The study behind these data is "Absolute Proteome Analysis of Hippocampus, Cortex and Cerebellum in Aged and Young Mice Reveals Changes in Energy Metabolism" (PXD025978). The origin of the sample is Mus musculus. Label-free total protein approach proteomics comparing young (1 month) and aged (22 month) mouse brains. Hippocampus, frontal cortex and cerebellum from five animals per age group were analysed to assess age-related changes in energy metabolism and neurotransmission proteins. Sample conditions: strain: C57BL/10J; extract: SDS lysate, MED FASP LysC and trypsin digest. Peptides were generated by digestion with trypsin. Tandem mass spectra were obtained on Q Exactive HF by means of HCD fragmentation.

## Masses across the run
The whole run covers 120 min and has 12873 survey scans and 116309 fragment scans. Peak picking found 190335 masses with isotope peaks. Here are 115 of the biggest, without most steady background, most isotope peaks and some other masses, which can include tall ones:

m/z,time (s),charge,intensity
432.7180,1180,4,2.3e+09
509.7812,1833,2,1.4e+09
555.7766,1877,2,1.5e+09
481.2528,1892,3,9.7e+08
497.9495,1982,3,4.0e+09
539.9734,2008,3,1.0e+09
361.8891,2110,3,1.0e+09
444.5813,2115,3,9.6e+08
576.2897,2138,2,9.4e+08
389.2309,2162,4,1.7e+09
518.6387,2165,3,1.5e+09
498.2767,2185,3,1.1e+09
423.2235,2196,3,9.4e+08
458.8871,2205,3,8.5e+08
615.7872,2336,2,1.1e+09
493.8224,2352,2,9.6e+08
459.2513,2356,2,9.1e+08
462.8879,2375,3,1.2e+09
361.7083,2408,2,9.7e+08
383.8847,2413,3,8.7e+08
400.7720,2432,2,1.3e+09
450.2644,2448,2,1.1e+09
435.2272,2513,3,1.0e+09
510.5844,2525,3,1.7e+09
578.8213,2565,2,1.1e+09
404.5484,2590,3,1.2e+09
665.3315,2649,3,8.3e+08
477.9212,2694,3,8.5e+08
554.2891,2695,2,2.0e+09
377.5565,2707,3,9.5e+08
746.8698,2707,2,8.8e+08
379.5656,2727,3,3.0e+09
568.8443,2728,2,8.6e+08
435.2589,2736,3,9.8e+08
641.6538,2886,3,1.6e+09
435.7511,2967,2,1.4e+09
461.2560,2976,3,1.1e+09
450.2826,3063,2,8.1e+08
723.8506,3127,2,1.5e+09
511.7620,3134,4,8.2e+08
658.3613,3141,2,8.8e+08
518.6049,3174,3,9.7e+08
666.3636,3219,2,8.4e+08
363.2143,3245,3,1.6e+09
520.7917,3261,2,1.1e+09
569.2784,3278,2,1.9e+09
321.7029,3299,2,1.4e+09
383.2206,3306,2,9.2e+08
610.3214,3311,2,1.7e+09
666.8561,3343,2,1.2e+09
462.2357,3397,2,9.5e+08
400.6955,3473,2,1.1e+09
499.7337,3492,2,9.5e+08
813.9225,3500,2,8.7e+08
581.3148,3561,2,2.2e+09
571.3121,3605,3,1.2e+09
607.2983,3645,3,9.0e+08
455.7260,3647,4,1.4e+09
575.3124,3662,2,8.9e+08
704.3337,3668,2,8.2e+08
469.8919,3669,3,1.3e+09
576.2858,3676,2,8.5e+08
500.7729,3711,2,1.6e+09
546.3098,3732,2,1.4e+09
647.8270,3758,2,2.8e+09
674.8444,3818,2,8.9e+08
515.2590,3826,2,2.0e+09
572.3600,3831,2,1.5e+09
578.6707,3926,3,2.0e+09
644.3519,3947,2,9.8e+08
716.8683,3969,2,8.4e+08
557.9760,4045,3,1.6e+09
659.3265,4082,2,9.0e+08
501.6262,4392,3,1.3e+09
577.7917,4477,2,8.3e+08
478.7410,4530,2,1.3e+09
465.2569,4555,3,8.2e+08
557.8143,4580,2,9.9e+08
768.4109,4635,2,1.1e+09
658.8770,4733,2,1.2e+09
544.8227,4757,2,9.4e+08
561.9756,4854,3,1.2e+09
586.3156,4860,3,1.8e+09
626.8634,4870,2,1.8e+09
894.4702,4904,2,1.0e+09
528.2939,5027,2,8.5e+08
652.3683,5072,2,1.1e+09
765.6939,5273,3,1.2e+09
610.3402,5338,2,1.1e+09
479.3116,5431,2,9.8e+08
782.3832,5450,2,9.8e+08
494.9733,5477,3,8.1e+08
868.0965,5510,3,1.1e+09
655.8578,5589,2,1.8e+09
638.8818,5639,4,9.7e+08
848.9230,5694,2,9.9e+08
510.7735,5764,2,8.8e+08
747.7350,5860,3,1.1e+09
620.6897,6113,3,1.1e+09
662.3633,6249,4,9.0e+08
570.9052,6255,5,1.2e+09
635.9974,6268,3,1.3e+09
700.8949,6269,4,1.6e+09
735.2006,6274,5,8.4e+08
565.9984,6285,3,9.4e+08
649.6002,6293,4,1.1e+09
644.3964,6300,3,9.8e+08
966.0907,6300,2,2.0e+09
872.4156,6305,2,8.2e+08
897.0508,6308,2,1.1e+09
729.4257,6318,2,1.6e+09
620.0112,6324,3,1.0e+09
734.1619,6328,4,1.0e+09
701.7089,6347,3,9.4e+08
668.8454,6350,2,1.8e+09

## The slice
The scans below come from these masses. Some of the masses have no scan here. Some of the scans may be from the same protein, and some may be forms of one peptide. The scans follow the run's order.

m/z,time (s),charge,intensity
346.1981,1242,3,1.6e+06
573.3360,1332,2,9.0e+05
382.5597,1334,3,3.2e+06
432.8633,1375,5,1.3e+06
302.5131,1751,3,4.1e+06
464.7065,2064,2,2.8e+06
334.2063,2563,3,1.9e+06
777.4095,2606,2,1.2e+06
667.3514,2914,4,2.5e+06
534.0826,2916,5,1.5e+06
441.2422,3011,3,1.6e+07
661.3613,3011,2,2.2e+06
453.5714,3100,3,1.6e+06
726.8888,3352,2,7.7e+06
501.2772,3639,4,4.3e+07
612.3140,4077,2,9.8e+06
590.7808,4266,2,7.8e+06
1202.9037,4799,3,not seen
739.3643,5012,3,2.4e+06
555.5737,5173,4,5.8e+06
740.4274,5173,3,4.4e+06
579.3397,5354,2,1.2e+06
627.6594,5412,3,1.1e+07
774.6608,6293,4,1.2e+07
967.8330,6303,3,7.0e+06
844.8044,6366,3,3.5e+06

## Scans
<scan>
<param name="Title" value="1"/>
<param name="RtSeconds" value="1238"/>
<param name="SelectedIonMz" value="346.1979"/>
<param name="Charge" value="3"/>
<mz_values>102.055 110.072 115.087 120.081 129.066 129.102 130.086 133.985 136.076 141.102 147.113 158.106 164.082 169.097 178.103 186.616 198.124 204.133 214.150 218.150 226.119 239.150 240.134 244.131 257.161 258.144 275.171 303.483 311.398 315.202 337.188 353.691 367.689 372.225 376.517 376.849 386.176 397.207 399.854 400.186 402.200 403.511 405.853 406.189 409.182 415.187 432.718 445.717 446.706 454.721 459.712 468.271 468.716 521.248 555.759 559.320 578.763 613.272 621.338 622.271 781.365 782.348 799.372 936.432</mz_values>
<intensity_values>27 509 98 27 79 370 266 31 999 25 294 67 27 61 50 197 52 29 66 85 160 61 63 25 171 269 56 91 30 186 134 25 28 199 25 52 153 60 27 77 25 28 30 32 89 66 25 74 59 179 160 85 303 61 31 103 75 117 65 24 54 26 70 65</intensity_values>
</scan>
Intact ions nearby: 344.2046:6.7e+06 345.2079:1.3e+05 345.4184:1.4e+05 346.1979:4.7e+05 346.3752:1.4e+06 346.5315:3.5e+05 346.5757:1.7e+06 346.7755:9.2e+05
Interpreted peaks: 129.102 [y(1)-H2O], 130.086 [y(1)-NH3], 136.076 [immonium Y], 147.113 [y(1)], 158.106 [y(3)^2], 218.150 [y(2)], 315.202 [y(3)], 468.271 [y(8)^2], 559.320 [b(5)]
Suggested sequence: TTRVTYPAK - almost certain, 98%
From: Dolichyl-diphosphooligosaccharide--protein glycosyltransferase subunit 2 (Rpn2, Q9DBG6)

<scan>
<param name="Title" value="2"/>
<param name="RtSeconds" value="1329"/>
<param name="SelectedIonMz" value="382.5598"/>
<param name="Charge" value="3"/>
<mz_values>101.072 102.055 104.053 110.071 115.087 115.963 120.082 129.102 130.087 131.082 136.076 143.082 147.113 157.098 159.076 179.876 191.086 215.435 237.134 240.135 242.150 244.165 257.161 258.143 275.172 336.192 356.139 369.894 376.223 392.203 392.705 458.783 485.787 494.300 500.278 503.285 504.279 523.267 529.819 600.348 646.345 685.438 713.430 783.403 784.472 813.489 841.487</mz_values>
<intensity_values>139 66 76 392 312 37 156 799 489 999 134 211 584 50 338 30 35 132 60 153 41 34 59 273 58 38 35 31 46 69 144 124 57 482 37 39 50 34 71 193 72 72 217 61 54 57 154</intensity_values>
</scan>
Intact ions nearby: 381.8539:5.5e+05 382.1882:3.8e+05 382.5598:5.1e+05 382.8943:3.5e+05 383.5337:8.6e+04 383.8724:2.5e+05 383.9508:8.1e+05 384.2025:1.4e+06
Interpreted peaks: 101.072 [immonium Q], 115.087 [internal-AA-CO], 129.102 [y(1)-H2O], 130.087 [y(1)-NH3], 131.082 [a(2)], 143.082 [internal-AA], 147.113 [y(1)], 159.076 [b(2)], 242.150 [internal-LQ], 244.165 [y(4)^2], 257.161 [y(2)-H2O], 258.143 [y(2)-NH3], 275.172 [y(2)], 458.783 [y(8)^2], 485.787 [y(9)-NH3^2], 494.300 [y(9)^2], 500.278 [b(10)^2], 529.819 [y(10)^2]
Suggested sequence: SAATRATVLQK - highly likely, 90%
From: Dolichyl-diphosphooligosaccharide--protein glycosyltransferase subunit 2 (Rpn2, Q9DBG6)

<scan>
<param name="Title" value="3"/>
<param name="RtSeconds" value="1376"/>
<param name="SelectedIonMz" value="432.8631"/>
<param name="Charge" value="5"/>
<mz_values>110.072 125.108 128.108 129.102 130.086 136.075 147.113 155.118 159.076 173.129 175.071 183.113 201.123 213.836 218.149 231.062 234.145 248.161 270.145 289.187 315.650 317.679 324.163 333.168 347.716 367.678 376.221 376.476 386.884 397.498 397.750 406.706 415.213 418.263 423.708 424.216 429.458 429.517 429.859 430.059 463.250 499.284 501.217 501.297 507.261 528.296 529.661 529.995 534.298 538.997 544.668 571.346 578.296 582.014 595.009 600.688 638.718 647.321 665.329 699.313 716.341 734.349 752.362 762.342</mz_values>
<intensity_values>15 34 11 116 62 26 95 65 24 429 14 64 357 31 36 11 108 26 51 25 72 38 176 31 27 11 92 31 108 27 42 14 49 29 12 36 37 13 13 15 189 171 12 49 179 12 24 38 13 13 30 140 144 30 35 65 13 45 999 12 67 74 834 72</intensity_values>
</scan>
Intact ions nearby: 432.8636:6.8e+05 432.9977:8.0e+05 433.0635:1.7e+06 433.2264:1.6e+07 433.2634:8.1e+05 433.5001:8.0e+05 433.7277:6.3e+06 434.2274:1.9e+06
Interpreted peaks: -
Suggested sequence: unidentified

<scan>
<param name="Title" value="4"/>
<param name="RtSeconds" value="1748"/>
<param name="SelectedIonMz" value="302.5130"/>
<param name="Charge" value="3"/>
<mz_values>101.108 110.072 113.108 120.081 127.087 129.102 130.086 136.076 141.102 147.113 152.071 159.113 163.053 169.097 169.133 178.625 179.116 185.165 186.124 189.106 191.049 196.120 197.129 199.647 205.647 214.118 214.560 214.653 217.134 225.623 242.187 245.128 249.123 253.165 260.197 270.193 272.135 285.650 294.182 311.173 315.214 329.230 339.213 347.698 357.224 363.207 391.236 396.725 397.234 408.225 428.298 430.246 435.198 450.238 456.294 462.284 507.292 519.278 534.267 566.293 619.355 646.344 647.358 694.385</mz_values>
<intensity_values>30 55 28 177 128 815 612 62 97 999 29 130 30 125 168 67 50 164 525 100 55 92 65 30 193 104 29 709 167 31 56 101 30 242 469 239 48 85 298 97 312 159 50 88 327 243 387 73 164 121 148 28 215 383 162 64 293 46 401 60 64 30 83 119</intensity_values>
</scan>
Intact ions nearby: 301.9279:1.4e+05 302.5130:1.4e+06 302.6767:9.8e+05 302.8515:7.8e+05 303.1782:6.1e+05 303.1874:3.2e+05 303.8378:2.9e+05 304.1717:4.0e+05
Interpreted peaks: 101.108 [immonium K], 127.087 [b(2)-NH3^2], 129.102 [y(1)-H2O], 130.086 [y(1)-NH3], 147.113 [y(1)], 179.116 [b(3)^2], 225.623 [y(4)^2], 242.187 [y(2)-H2O], 253.165 [b(2)-NH3], 260.197 [y(2)], 270.193 [b(2)], 329.230 [a(3)], 339.213 [b(3)-H2O], 357.224 [b(3)], 363.207 [y(3)], 396.725 [y(7)^2], 428.298 [a(4)], 450.238 [y(4)], 456.294 [b(4)]
Suggested sequence: LRSVSCLK - almost certain, 99%
From: Saccharopine dehydrogenase-like oxidoreductase (Sccpdh, Q8R127)

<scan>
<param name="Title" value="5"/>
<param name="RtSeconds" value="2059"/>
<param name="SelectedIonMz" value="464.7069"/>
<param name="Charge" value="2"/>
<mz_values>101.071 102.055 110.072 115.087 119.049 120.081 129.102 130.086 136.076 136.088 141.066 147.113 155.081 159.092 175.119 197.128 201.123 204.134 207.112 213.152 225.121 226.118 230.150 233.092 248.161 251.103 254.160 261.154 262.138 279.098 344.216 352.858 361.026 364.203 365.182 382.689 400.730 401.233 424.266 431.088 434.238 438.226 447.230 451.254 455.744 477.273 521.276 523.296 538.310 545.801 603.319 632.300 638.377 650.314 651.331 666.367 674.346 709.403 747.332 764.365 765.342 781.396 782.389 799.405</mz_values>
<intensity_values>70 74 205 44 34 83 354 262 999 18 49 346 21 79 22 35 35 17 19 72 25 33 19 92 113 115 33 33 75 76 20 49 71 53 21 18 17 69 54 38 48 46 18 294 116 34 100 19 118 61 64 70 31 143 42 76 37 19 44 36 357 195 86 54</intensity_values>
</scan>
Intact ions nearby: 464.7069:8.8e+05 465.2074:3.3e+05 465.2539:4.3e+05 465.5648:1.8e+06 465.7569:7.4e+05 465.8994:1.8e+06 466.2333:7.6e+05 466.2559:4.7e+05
Interpreted peaks: 102.055 [immonium E], 129.102 [y(1)-H2O], 130.086 [y(1)-NH3], 136.076 [immonium Y], 147.113 [y(1)], 159.092 [immonium W], 230.150 [y(2)-H2O], 248.161 [y(2)], 251.103 [a(2)], 279.098 [b(2)], 434.238 [y(3)], 521.276 [y(4)], 632.300 [y(5)-H2O], 650.314 [y(5)], 747.332 [y(6)-H2O], 765.342 [y(6)]
Suggested sequence: YDESWTK - almost certain, 99%
From: Leucine-rich repeat LGI family member 2 (Lgi2, Q8K4Z0)

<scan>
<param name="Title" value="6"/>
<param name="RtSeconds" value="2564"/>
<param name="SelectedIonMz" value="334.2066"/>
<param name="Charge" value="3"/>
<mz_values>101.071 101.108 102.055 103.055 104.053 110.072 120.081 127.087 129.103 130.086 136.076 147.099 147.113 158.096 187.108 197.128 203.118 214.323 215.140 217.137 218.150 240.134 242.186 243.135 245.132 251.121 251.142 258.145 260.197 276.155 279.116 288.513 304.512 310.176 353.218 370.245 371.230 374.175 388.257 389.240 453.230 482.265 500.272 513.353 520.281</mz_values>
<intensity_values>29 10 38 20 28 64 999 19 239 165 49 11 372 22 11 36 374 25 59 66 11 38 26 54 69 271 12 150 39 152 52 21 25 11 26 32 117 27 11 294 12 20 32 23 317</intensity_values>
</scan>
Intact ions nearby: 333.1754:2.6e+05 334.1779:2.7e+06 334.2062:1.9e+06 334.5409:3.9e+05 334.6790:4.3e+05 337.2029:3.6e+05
Interpreted peaks: 101.071 [immonium Q], 101.108 [a(1)], 102.055 [immonium E], 129.103 [y(1)-H2O], 130.086 [y(1)-NH3], 147.113 [y(1)], 242.186 [b(2)], 260.197 [y(2)], 353.218 [b(3)-H2O], 370.245 [y(3)-H2O], 371.230 [b(3)], 388.257 [y(3)], 482.265 [b(4)-H2O], 500.272 [b(4)]
Suggested sequence: KLEELQLK - almost certain, 99%
From: Serine/threonine-protein phosphatase 2A 56 kDa regulatory subunit alpha isoform (Ppp2r5a, Q6PD03)

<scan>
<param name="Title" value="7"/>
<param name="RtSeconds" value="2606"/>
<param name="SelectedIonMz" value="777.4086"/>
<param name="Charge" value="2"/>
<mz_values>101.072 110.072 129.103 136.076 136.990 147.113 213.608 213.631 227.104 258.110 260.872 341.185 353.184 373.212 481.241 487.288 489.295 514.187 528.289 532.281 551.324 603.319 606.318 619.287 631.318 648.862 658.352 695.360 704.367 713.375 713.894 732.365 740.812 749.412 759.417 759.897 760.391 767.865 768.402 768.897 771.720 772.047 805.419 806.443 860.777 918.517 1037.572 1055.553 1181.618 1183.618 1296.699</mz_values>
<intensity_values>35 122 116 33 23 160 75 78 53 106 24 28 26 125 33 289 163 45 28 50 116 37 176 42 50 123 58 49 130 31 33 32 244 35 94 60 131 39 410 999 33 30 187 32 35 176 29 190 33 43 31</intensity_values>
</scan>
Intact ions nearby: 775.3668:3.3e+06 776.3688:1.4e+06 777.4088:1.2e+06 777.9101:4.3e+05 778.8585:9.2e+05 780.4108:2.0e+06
Interpreted peaks: 101.072 [a(1)], 110.072 [immonium H], 129.103 [y(1)-H2O], 147.113 [y(1)], 227.104 [internal-EP], 258.110 [b(2)], 353.184 [b(3)-H2O], 373.212 [y(3)], 481.241 [b(4)-H2O], 528.289 [y(8)^2], 619.287 [b(5)-NH3], 631.318 [b(10)-NH3^2], 648.862 [y(10)^2], 658.352 [y(5)], 695.360 [b(11)-H2O^2], 704.367 [b(11)^2], 713.375 [y(11)^2], 732.365 [b(6)-NH3], 749.412 [b(6)], 768.402 [prec-H2O^2], 768.897 [prec-NH3^2], 805.419 [y(6)], 918.517 [y(7)], 1037.572 [y(8)-H2O], 1055.553 [y(8)], 1181.618 [b(9)], 1183.618 [y(9)], 1296.699 [y(10)]
Suggested sequence: QEIQHLFREPEK - almost certain, 99%
From: Dolichyl-diphosphooligosaccharide--protein glycosyltransferase subunit 2 (Rpn2, Q9DBG6)

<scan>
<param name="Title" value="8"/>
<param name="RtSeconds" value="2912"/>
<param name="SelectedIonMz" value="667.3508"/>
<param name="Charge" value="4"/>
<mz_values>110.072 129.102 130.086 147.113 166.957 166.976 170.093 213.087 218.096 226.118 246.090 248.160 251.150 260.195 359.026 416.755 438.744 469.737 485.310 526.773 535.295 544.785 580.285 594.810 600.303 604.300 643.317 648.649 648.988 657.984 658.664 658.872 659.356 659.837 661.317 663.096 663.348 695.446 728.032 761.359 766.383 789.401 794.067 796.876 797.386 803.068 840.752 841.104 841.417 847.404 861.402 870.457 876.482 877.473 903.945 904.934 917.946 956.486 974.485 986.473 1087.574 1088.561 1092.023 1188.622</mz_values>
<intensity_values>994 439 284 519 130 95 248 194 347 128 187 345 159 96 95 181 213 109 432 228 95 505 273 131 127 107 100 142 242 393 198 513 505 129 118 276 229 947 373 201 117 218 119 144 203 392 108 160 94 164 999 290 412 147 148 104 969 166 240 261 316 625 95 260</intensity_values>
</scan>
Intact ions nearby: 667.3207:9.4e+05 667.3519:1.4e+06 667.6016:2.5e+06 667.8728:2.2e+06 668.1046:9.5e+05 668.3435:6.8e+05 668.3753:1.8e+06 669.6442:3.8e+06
Interpreted peaks: 110.072 [immonium H], 129.102 [y(1)-H2O], 130.086 [y(1)-NH3], 147.113 [y(1)], 226.118 [internal-PQ], 251.150 [internal-LH], 260.195 [y(2)], 416.755 [y(7)^2], 485.310 [y(4)], 657.984 [b(18)^3], 663.096 [prec-NH3^4], 663.348 [prec-NH3^4 M+1], 695.446 [y(6)], 728.032 [b(20)^3], 761.359 [b(14)^2], 796.876 [b(15)^2], 803.068 [b(22)^3], 840.752 [b(23)^3], 861.402 [b(16)^2], 917.946 [b(17)^2], 986.473 [b(18)^2]
Suggested sequence: RSQGSSQFRSQGSQAELHPLPQLK - highly likely, 90%
From: Serine/threonine-protein phosphatase 2A 56 kDa regulatory subunit alpha isoform (Ppp2r5a, Q6PD03)

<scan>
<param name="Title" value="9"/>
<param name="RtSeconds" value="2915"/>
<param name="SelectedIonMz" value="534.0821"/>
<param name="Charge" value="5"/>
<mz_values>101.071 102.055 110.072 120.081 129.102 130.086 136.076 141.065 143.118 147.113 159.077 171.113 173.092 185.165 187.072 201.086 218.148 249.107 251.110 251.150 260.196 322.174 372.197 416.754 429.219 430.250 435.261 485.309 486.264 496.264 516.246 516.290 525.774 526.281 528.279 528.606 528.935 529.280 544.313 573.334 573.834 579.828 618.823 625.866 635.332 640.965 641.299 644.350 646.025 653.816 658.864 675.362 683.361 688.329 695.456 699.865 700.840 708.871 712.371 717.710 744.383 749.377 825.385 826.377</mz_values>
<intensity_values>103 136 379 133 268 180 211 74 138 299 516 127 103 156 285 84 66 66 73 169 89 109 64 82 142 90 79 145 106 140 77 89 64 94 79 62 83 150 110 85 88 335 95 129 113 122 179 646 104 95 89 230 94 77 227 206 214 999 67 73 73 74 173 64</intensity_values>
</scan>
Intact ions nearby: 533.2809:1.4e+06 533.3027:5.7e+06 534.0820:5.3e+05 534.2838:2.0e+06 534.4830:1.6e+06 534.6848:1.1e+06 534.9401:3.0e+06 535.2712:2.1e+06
Same neutral mass as scan 8, at another charge and at about the same time. Shared peaks include scan 8's y(1), y(2), y(4), y(6) and y(7)^2.
Interpreted peaks: 101.071 [immonium Q], 102.055 [immonium E], 110.072 [immonium H], 120.081 [immonium F], 129.102 [y(1)-H2O], 130.086 [y(1)-NH3], 147.113 [y(1)], 260.196 [y(2)], 372.197 [b(3)], 416.754 [y(7)^2], 429.219 [b(4)], 485.309 [y(4)], 516.246 [b(5)], 573.334 [y(10)^2], 573.834 [y(10)^2 M+1], 646.025 [y(17)^3], 653.816 [b(12)^2], 688.329 [b(13)-H2O^2], 695.456 [y(6)], 717.710 [y(19)^3]
Suggested sequence: RSQGSSQFRSQGSQAELHPLPQLK - highly likely, 90%
From: Serine/threonine-protein phosphatase 2A 56 kDa regulatory subunit alpha isoform (Ppp2r5a, Q6PD03)

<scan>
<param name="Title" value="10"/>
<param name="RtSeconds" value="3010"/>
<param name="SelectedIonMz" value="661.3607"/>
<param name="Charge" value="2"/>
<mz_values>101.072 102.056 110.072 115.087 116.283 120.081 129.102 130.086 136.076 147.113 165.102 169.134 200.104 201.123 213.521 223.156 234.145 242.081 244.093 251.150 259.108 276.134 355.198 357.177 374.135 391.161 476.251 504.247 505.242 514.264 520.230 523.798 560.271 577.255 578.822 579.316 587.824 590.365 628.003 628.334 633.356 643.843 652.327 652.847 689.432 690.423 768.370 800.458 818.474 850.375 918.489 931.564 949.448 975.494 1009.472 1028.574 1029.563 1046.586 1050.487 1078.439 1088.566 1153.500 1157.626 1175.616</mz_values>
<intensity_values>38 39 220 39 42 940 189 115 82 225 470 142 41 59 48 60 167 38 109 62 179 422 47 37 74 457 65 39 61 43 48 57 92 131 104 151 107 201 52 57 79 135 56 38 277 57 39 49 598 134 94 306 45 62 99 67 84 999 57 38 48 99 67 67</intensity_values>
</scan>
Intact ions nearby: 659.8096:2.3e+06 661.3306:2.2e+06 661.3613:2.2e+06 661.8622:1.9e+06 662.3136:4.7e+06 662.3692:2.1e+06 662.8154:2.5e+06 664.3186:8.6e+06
Interpreted peaks: 101.072 [immonium Q], 102.056 [immonium E], 120.081 [immonium F], 129.102 [y(1)-H2O], 130.086 [y(1)-NH3], 147.113 [y(1)], 201.123 [internal-IS], 234.145 [y(2)], 244.093 [internal-QD], 259.108 [b(2)-NH3], 276.134 [b(2)], 357.177 [internal-QDI], 374.135 [b(3)-NH3], 391.161 [b(3)], 476.251 [a(4)], 504.247 [b(4)], 523.798 [y(9)^2], 578.822 [y(10)-H2O^2], 579.316 [y(10)-NH3^2], 587.824 [y(10)^2], 590.365 [y(5)], 652.847 [prec-NH3^2], 689.432 [y(6)], 800.458 [y(7)-H2O], 818.474 [y(7)], 931.564 [y(8)], 975.494 [b(8)], 1028.574 [y(9)-H2O], 1029.563 [y(9)-NH3], 1046.586 [y(9)], 1088.566 [b(9)], 1157.626 [y(10)-NH3], 1175.616 [b(10)]
Suggested sequence: FQDIEVSRISK - almost certain, 99%
From: Leucine-rich repeat LGI family member 2 (Lgi2, Q8K4Z0)

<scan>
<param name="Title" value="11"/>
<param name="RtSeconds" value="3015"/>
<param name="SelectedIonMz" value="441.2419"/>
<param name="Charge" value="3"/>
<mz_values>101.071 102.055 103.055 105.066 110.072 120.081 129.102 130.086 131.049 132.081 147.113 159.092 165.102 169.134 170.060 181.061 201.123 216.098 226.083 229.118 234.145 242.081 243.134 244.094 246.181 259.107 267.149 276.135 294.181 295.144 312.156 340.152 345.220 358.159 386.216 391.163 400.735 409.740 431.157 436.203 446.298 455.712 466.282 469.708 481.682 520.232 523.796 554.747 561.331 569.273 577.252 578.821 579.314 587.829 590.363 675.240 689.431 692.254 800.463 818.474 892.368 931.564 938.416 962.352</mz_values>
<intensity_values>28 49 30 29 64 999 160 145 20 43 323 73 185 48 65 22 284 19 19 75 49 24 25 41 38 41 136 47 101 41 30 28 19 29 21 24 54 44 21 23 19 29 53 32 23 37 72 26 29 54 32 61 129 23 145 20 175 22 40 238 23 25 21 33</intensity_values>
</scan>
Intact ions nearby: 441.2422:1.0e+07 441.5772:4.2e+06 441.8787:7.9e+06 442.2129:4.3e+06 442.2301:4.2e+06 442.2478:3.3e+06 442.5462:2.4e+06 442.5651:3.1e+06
Same neutral mass as scan 10, at another charge and at about the same time. Shared peaks include that scan's y(1), y(2), y(5), y(6), y(7), y(8), y(9)^2 and y(10)^2.
Interpreted peaks: 101.071 [immonium Q], 102.055 [immonium E], 120.081 [immonium F], 129.102 [y(1)-H2O], 130.086 [y(1)-NH3], 147.113 [y(1)], 201.123 [internal-IS], 216.098 [internal-QD-CO], 229.118 [internal-DI], 234.145 [y(2)], 243.134 [internal-IE], 244.094 [internal-QD], 259.107 [b(2)-NH3], 276.135 [b(2)], 340.152 [internal-DIE-H2O], 345.220 [y(6)^2], 358.159 [internal-DIE], 391.163 [b(3)], 400.735 [y(7)-H2O^2], 409.740 [y(7)^2], 466.282 [y(8)^2], 523.796 [y(9)^2], 578.821 [y(10)-H2O^2], 579.314 [y(10)-NH3^2], 587.829 [y(10)^2], 590.363 [y(5)], 689.431 [y(6)], 800.463 [y(7)-H2O], 818.474 [y(7)], 931.564 [y(8)]
Suggested sequence: FQDIEVSRISK - almost certain, 99%
From: Leucine-rich repeat LGI family member 2 (Lgi2, Q8K4Z0)

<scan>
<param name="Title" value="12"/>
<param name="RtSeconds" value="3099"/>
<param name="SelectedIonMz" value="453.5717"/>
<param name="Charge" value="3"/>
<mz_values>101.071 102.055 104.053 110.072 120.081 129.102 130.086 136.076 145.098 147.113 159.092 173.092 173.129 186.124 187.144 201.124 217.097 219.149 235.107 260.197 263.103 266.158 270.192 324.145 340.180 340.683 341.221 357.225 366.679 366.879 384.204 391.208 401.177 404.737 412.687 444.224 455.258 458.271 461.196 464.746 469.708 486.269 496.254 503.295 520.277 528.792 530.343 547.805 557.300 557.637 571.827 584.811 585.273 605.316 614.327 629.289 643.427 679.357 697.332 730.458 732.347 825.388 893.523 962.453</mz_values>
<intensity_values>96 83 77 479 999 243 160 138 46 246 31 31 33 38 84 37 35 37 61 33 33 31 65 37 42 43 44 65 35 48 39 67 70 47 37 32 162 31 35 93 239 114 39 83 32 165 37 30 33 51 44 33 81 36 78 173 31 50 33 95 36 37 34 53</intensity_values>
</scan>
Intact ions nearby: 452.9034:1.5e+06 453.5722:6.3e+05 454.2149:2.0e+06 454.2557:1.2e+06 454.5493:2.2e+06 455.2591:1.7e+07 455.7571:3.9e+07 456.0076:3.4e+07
Interpreted peaks: 120.081 [immonium F], 129.102 [y(1)-H2O], 130.086 [y(1)-NH3], 136.076 [immonium Y], 147.113 [y(1)], 235.107 [a(2)], 263.103 [b(2)], 530.343 [y(4)], 547.805 [y(9)^2], 605.316 [y(10)^2], 643.427 [y(5)], 730.458 [y(6)], 893.523 [y(7)]
Suggested sequence: FDNSYSLLRNK as its M+2 isotope - almost certain, 99%
From: Protein TMED8 (Tmed8, Q3UHI4)

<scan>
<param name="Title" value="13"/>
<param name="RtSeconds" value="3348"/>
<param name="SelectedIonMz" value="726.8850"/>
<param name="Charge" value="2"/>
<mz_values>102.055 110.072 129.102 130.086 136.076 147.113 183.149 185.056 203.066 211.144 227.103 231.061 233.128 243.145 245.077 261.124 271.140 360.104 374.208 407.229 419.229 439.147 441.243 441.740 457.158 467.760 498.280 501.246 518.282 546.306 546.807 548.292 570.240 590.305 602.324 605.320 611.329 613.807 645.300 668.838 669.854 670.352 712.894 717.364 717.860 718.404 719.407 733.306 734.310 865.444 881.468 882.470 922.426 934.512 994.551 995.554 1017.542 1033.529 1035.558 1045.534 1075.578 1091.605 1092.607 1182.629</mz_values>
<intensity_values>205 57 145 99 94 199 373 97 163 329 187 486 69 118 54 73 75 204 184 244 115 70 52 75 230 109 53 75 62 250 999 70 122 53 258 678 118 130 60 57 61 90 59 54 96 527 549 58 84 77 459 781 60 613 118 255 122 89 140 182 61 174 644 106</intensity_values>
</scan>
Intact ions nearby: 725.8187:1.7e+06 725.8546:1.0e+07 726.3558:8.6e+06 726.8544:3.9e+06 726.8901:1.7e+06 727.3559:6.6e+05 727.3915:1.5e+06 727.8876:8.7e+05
Interpreted peaks: 129.102 [y(1)-H2O], 130.086 [y(1)-NH3], 147.113 [y(1)], 243.145 [a(4)], 271.140 [b(4)], 419.229 [y(8)^2], 467.760 [y(9)^2], 501.246 [b(6)-H2O], 518.282 [y(10)^2], 934.512 [y(9)], 1017.542 [y(10)-H2O], 1035.558 [y(10)], 1182.629 [y(11)]
Suggested sequence: GGGVFTPGAAFSRTK - highly likely, 90%
From: Saccharopine dehydrogenase-like oxidoreductase (Sccpdh, Q8R127)
Probably mixed in: DDEPLYIGNRMK/2 at m/z 725.85, with 231.061 [b(2)], 360.104 [b(3)], 457.158 [b(4)], 570.240 [b(5)], 605.320 [y(5)], 718.404 [y(6)], 733.306 [b(6)], 881.468 [y(7)], 994.551 [y(8)], 1091.605 [y(9)]

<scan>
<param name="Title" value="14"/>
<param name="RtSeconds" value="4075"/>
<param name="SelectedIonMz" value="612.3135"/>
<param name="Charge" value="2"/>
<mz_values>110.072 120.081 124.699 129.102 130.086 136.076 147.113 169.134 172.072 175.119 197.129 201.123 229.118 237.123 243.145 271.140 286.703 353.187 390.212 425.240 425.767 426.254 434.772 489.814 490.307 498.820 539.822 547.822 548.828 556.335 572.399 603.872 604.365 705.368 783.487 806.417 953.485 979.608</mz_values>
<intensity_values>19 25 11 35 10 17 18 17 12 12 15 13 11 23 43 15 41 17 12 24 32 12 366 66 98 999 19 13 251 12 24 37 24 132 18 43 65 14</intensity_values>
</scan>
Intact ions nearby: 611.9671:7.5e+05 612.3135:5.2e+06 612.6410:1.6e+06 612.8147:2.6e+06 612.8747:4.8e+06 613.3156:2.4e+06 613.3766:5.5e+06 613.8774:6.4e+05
Compared with scan 13, this peptide measures about 229.14 Da lighter. Shared peaks include scan 13's b(4). Moved by the same mass, divided by the ion's charge: scan 13's y(9) to 705.368 (y(7) here), y(9)^2 to 353.187 (y(7)^2 here), y(10) to 806.417 (y(8) here), y(11) to 953.485 (y(9) here).
Interpreted peaks: 120.081 [immonium F], 172.072 [b(3)], 175.119 [y(1)], 243.145 [a(4)], 271.140 [b(4)], 353.187 [y(7)^2], 705.368 [y(7)], 806.417 [y(8)], 953.485 [y(9)]
Suggested sequence: GGGVFTPGAAFSR - highly likely, 90%
From: Saccharopine dehydrogenase-like oxidoreductase (Sccpdh, Q8R127)

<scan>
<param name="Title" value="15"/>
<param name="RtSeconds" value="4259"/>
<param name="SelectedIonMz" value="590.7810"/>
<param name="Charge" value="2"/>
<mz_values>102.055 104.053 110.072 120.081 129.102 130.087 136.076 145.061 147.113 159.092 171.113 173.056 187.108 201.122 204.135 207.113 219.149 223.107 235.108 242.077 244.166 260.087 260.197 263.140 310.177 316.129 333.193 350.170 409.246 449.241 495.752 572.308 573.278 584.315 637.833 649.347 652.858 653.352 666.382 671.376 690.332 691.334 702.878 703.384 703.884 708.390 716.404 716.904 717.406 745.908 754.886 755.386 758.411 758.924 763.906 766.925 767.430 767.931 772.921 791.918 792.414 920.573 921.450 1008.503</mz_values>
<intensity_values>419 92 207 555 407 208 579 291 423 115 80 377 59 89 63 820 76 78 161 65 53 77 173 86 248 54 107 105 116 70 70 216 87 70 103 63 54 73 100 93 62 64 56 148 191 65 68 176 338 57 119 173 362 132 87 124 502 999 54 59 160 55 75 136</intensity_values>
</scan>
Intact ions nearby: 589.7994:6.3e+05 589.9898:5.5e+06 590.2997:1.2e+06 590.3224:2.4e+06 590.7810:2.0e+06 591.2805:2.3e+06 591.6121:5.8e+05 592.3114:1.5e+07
Interpreted peaks: -
Suggested sequence: no confident match

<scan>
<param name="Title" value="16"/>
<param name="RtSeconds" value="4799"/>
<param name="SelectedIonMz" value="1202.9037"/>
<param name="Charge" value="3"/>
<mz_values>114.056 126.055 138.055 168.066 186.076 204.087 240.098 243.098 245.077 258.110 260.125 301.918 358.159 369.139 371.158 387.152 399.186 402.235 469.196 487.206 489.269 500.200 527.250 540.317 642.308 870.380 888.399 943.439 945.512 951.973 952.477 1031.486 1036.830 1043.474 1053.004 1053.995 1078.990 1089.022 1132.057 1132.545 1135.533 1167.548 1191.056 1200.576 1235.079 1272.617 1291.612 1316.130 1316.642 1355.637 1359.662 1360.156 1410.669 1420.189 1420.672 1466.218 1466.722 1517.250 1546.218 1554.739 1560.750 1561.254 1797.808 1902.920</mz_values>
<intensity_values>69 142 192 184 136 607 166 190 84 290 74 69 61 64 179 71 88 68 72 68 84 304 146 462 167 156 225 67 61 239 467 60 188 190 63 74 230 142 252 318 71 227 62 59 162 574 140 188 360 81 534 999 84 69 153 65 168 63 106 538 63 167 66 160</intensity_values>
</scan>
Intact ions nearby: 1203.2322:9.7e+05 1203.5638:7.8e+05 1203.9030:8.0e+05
Interpreted peaks: 245.077 [b(2)], 358.159 [b(3)], 371.158 [internal-ASDP], 402.235 [y(4)], 469.196 [b(4)-H2O], 487.206 [b(4)], 489.269 [y(5)], 870.380 [b(8)-H2O], 888.399 [b(8)], 951.973 [y(18)^2], 952.477 [y(18)^2 M+1], 1053.004 [y(20)^2], 1167.548 [y(23)^2], 1272.617 [b(12)], 1316.130 [y(26)^2], 1316.642 [y(26)^2 M+1], 1359.662 [y(27)^2], 1360.156 [y(27)^2 M+1], 1466.218 [y(29)^2], 1466.722 [y(29)^2 M+1], 1902.920 [y(18)]
Suggested sequence: EDLESTNVSSPLASASDPAAESSPYRPQMVSPASK as its M+1 isotope - more likely than not, 65%; alternatively EDLESTN(deam)VSSPLASASDPAAESSPYRPQMVSPASK - less likely, 20%
Deamidation and a 13C precursor both add about 1 Da.
From: Protein TMED8 (Tmed8, Q3UHI4)

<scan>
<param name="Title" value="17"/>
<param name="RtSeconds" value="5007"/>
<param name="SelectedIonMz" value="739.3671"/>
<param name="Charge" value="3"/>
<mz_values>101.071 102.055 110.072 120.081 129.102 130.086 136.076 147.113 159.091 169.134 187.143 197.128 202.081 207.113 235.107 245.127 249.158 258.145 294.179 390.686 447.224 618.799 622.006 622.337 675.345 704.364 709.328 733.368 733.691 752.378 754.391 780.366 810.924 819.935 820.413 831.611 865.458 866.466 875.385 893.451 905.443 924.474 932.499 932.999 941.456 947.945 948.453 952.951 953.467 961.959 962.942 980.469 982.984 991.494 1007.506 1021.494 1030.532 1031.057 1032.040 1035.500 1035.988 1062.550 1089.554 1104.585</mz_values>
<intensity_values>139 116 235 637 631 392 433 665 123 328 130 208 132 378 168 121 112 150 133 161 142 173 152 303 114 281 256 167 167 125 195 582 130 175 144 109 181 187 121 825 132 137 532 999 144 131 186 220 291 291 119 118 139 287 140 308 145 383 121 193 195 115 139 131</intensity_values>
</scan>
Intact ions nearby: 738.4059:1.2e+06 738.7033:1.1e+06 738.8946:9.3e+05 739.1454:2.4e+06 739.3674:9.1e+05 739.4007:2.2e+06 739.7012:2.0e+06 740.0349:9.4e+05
Interpreted peaks: 120.081 [immonium F], 129.102 [y(1)-H2O], 130.086 [y(1)-NH3], 147.113 [y(1)], 207.113 [a(2)], 235.107 [b(2)], 258.145 [internal-AVS], 294.179 [y(2)], 618.799 [b(11)^2], 704.364 [y(11)^2], 733.368 [prec-H2O^3], 733.691 [prec-NH3^3], 905.443 [y(15)^2], 948.453 [b(9)-NH3], 952.951 [b(17)-H2O^2], 961.959 [b(17)^2], 980.469 [y(8)], 982.984 [y(17)-NH3^2], 991.494 [y(17)^2], 1035.500 [b(18)^2]
Suggested sequence: SFTAVSTDRRDFFFASSFK - highly likely, 90%
From: Leucine-rich repeat LGI family member 2 (Lgi2, Q8K4Z0)

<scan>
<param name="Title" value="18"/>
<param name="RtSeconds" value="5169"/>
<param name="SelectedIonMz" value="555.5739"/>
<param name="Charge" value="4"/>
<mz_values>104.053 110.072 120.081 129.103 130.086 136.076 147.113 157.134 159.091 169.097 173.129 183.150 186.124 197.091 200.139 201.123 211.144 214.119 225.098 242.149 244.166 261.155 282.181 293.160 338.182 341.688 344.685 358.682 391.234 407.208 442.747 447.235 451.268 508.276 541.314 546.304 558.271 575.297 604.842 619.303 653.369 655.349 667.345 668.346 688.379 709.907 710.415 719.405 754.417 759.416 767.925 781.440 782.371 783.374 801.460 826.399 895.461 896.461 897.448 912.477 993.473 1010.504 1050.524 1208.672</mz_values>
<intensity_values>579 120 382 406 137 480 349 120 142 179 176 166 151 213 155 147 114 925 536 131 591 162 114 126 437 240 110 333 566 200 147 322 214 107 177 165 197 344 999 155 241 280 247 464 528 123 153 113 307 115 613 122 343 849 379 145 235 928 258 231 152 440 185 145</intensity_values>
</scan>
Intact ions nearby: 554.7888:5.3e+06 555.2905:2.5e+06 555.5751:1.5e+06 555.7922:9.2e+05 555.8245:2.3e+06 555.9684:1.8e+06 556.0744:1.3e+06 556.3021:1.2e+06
Interpreted peaks: 110.072 [immonium H], 129.103 [y(1)-H2O], 130.086 [y(1)-NH3], 147.113 [y(1)], 159.091 [immonium W], 225.098 [b(2)], 261.155 [y(2)], 338.182 [b(3)], 447.235 [y(3)], 451.268 [b(4)], 541.314 [internal-ILQW], 546.304 [b(10)-H2O^2], 558.271 [y(4)-NH3], 575.297 [y(4)], 604.842 [b(11)^2], 653.369 [b(12)^2], 688.379 [y(5)], 709.907 [b(13)^2], 710.415 [b(13)^2 M+1], 801.460 [y(6)], 1208.672 [b(11)]
Suggested sequence: SHLILSSRSQVPIILQWNK - almost certain, 99%
From: Leucine-rich repeat LGI family member 2 (Lgi2, Q8K4Z0)

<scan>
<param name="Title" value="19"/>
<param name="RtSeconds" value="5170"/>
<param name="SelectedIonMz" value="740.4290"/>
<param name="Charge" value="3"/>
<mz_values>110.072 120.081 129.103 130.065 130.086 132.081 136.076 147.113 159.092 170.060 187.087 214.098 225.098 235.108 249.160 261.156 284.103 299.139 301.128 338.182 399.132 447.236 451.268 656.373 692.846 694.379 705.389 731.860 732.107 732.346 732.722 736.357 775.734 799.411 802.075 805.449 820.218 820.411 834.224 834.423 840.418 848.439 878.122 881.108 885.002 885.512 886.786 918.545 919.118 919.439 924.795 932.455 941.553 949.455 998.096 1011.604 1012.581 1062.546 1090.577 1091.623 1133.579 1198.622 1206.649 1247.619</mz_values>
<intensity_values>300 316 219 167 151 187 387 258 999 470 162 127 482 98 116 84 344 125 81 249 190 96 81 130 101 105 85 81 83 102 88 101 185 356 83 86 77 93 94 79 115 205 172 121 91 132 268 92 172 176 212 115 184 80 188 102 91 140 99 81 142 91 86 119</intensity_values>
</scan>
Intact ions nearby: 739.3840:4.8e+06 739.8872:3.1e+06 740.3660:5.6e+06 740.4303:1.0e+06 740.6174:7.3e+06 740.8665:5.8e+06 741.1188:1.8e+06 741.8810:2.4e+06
Same neutral mass as scan 18, at another charge and at about the same time. Shared peaks include scan 18's b(2), b(3), b(4), y(1), y(2) and y(3).
Interpreted peaks: 110.072 [immonium H], 129.103 [y(1)-H2O], 130.086 [y(1)-NH3], 147.113 [y(1)], 159.092 [immonium W], 225.098 [b(2)], 261.156 [y(2)], 338.182 [b(3)], 447.236 [y(3)], 451.268 [b(4)], 885.002 [y(15)^2], 941.553 [y(16)^2], 998.096 [y(17)^2], 1011.604 [y(8)]
Suggested sequence: SHLILSSRSQVPIILQWNK - highly likely, 90%
From: Leucine-rich repeat LGI family member 2 (Lgi2, Q8K4Z0)
Probably mixed in: WNDFAEDSLRVIQHNALEDRSISDK/4 at m/z 740.37, with 301.128 [b(2)], 705.389 [y(6)], 949.455 [y(8)], 1062.546 [y(9)], 1133.579 [y(10)], 1247.619 [y(11)]

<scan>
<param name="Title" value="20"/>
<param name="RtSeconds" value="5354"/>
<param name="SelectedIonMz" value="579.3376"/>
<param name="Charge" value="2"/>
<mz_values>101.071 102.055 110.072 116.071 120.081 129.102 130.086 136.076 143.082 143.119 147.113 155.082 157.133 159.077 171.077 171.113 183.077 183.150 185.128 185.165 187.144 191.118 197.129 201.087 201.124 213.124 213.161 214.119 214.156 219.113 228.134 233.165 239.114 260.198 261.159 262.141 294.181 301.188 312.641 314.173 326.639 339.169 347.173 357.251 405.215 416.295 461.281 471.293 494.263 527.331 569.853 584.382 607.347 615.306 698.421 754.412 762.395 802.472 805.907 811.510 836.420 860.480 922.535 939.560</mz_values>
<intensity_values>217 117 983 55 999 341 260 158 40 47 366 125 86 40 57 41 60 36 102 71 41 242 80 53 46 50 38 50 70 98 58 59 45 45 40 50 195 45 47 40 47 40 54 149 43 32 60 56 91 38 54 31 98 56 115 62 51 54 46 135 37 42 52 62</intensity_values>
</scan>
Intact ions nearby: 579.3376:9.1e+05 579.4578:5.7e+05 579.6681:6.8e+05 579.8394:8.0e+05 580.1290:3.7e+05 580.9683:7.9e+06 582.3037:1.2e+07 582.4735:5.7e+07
Interpreted peaks: 101.071 [immonium Q], 120.081 [immonium F], 129.102 [y(1)-H2O], 130.086 [y(1)-NH3], 147.113 [y(1)], 191.118 [a(2)], 219.113 [b(2)], 260.198 [y(2)], 347.173 [b(3)], 357.251 [y(3)], 471.293 [y(4)], 584.382 [y(5)], 698.421 [y(6)], 811.510 [y(7)], 922.535 [y(8)-NH3], 939.560 [y(8)]
Suggested sequence: AFQINLNPLK - almost certain, 99%
From: Synaptophysin-like protein 1 (Sypl1, O09117)

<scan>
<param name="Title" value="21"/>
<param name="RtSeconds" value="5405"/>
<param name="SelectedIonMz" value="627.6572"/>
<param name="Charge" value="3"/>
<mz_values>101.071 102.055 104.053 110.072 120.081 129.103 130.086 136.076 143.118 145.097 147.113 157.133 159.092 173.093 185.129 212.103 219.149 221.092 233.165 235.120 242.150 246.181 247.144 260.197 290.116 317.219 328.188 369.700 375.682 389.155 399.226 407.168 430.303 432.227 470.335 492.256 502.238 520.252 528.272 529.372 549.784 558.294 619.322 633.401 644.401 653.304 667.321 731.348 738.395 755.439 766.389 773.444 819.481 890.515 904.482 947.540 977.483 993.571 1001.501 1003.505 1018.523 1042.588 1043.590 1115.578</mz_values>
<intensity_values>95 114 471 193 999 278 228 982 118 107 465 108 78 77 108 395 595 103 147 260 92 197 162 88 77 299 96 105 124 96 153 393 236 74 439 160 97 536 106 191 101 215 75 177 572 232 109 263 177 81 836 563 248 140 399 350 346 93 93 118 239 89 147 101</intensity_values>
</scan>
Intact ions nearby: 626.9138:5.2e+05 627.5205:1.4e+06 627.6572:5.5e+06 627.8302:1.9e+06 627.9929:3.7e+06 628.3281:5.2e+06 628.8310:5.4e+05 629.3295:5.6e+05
Interpreted peaks: 102.055 [immonium E], 104.053 [immonium M], 110.072 [immonium H], 120.081 [immonium F], 129.103 [y(1)-H2O], 130.086 [y(1)-NH3], 147.113 [y(1)], 157.133 [internal-LA-CO], 185.129 [internal-LA], 212.103 [internal-PN], 219.149 [a(2)], 235.120 [internal-PH], 246.181 [y(2)], 247.144 [b(2)], 317.219 [y(3)], 328.188 [internal-DVL], 399.226 [internal-DVLA], 407.168 [internal-PHGD], 430.303 [y(4)], 432.227 [b(8)^2], 520.252 [internal-PHGDI], 529.372 [y(5)], 549.784 [y(10)-NH3^2], 558.294 [y(10)^2], 644.401 [y(6)], 653.304 [b(6)], 738.395 [a(7)], 766.389 [b(7)], 773.444 [y(7)], 904.482 [y(8)], 977.483 [b(9)], 1001.501 [y(9)-NH3], 1018.523 [y(9)], 1115.578 [y(10)]
Suggested sequence: FVPHGDIPNMEDVLAVK - almost certain, 99%
From: Leucine-rich repeat LGI family member 2 (Lgi2, Q8K4Z0)
Probably mixed in: GSYGAWYPLLK/2 at m/z 627.83, with 260.197 [y(2)], 470.335 [y(4)], 633.401 [y(5)], 819.481 [y(6)], 890.515 [y(7)], 947.540 [y(8)]

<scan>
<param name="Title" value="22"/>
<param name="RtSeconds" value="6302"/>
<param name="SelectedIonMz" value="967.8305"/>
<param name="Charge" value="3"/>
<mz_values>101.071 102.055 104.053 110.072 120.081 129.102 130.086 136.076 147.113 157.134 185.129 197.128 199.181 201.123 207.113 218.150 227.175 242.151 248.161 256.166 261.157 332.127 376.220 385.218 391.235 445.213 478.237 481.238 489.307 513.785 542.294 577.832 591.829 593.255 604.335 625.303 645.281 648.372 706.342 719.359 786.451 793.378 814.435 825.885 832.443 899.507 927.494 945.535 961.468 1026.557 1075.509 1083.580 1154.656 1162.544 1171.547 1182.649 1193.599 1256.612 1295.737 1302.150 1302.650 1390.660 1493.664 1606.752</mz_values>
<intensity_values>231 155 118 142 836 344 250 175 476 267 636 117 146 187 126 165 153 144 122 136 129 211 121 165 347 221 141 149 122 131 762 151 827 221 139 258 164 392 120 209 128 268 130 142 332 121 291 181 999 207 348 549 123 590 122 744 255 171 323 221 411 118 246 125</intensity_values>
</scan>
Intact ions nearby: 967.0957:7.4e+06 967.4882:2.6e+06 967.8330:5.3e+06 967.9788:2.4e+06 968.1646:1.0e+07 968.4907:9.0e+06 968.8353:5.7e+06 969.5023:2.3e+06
Interpreted peaks: 102.055 [immonium E], 104.053 [immonium M], 129.102 [y(1)-H2O], 130.086 [y(1)-NH3], 147.113 [y(1)], 199.181 [internal-II-CO], 201.123 [y(2)-NH3], 218.150 [y(2)], 227.175 [internal-II], 256.166 [internal-VGV], 332.127 [internal-ICD], 445.213 [internal-IICD], 478.237 [y(4)], 481.238 [y(9)^2], 513.785 [b(10)^2], 542.294 [b(11)^2], 591.829 [b(12)^2], 593.255 [y(5)], 648.372 [b(13)^2], 706.342 [y(6)], 793.378 [y(7)], 927.494 [b(9)], 961.468 [y(9)], 1026.557 [b(10)], 1075.509 [y(10)], 1083.580 [b(11)], 1154.656 [a(12)], 1162.544 [y(11)], 1182.649 [b(12)], 1295.737 [b(13)], 1390.660 [y(13)], 1493.664 [y(14)], 1606.752 [y(15)]
Suggested sequence: LGRPSLSSEVGVIICDISNPASLDEMAK - almost certain, 99%
From: Saccharopine dehydrogenase-like oxidoreductase (Sccpdh, Q8R127)

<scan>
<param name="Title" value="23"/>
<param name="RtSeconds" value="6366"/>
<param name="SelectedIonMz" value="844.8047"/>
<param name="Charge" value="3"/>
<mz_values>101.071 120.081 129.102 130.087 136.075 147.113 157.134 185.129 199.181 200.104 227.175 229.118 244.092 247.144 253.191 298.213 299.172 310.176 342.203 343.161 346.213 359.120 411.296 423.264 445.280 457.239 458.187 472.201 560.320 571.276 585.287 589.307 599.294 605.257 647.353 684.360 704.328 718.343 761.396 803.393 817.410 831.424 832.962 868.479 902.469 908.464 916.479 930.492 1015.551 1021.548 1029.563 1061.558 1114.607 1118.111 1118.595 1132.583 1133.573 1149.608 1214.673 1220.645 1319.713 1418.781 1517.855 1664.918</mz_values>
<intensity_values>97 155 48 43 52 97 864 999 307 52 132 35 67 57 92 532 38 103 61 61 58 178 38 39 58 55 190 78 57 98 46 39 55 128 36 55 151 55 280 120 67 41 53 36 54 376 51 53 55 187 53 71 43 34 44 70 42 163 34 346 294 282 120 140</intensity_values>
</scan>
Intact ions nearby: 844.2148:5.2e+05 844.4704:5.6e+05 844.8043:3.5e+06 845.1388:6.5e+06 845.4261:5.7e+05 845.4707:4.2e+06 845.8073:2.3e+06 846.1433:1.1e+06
Interpreted peaks: 101.071 [immonium Q], 120.081 [immonium F], 129.102 [y(1)-H2O], 130.087 [y(1)-NH3], 136.075 [immonium Y], 147.113 [y(1)], 157.134 [a(2)], 185.129 [b(2)], 199.181 [internal-IL-CO], 200.104 [internal-AQ], 227.175 [internal-IL], 229.118 [internal-ID], 244.092 [internal-DQ], 247.144 [internal-VF], 298.213 [b(3)], 299.172 [internal-VAQ], 310.176 [y(2)], 342.203 [internal-LID], 343.161 [internal-DQV], 346.213 [internal-VFV], 359.120 [internal-DDQ], 411.296 [b(4)], 423.264 [y(3)], 445.280 [internal-VFVV], 458.187 [internal-DDQV], 472.201 [internal-IDDQ], 560.320 [y(4)], 647.353 [y(5)], 761.396 [y(7)], 832.962 [y(15)^2], 868.479 [b(8)], 908.464 [y(8)], 1015.551 [b(9)], 1021.548 [y(9)], 1061.558 [y(19)^2], 1114.607 [b(10)], 1132.583 [y(10)-NH3], 1149.608 [y(10)], 1220.645 [y(11)], 1319.713 [y(12)], 1418.781 [y(13)], 1517.855 [y(14)], 1664.918 [y(15)]
Suggested sequence: AILIDDQVFVVVAQLFGGSHIYK - almost certain, 99%
From: Leucine-rich repeat LGI family member 2 (Lgi2, Q8K4Z0)

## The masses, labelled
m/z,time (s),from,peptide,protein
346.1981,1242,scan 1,TTRVTYPAK,Rpn2
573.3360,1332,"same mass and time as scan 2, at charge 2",SAATRATVLQK,Rpn2
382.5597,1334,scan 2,SAATRATVLQK,Rpn2
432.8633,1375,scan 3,no label,-
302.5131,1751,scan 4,LRSVSCLK,Sccpdh
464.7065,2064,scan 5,YDESWTK,Lgi2
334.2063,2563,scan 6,KLEELQLK,Ppp2r5a
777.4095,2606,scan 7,QEIQHLFREPEK,Rpn2
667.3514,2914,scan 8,RSQGSSQFRSQGSQAELHPLPQLK,Ppp2r5a
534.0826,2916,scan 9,RSQGSSQFRSQGSQAELHPLPQLK,Ppp2r5a
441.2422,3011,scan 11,FQDIEVSRISK,Lgi2
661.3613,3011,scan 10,FQDIEVSRISK,Lgi2
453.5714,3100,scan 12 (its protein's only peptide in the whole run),FDNSYSLLRNK as its M+2 isotope,Tmed8 (rests on one peptide)
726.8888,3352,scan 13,GGGVFTPGAAFSRTK,Sccpdh
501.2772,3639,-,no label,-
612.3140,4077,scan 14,GGGVFTPGAAFSR,Sccpdh
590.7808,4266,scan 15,no label,-
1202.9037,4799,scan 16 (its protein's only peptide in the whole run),EDLESTNVSSPLASASDPAAESSPYRPQMVSPASK as its M+1 isotope (uncertain),Tmed8 (rests on one peptide)
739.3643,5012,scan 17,SFTAVSTDRRDFFFASSFK,Lgi2
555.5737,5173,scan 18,SHLILSSRSQVPIILQWNK,Lgi2
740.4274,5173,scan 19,SHLILSSRSQVPIILQWNK,Lgi2
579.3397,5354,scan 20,AFQINLNPLK,Sypl1
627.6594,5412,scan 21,FVPHGDIPNMEDVLAVK,Lgi2
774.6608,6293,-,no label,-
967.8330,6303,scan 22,LGRPSLSSEVGVIICDISNPASLDEMAK,Sccpdh
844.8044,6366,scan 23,AILIDDQVFVVVAQLFGGSHIYK,Lgi2

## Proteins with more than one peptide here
- Scans 1, 2 and 7: 3 peptides of Dolichyl-diphosphooligosaccharide--protein glycosyltransferase subunit 2 (Rpn2, Q9DBG6). These scans cover residues 312-322, 393-401 and 524-535 of its 631 residues.
- Scans 4, 13, 14 and 22: 4 peptides of Saccharopine dehydrogenase-like oxidoreductase (Sccpdh, Q8R127). These scans cover residues 63-90, 213-220 and 395-409 of its 429 residues.
- Scans 5, 10, 11, 17, 18, 19, 21 and 23: 6 peptides of Leucine-rich repeat LGI family member 2 (Lgi2, Q8K4Z0). These scans cover residues 287-316, 320-330, 390-408, 413-429 and 517-535 of its 550 residues.
- Scans 6, 8 and 9: 2 peptides of Serine/threonine-protein phosphatase 2A 56 kDa regulatory subunit alpha isoform (Ppp2r5a, Q6PD03). These scans cover residues 37-60 and 457-464 of its 486 residues.
- Scans 12 and 16: 2 peptides of Protein TMED8 (Tmed8, Q3UHI4). These scans cover residues 42-76 and 306-316 of its 326 residues.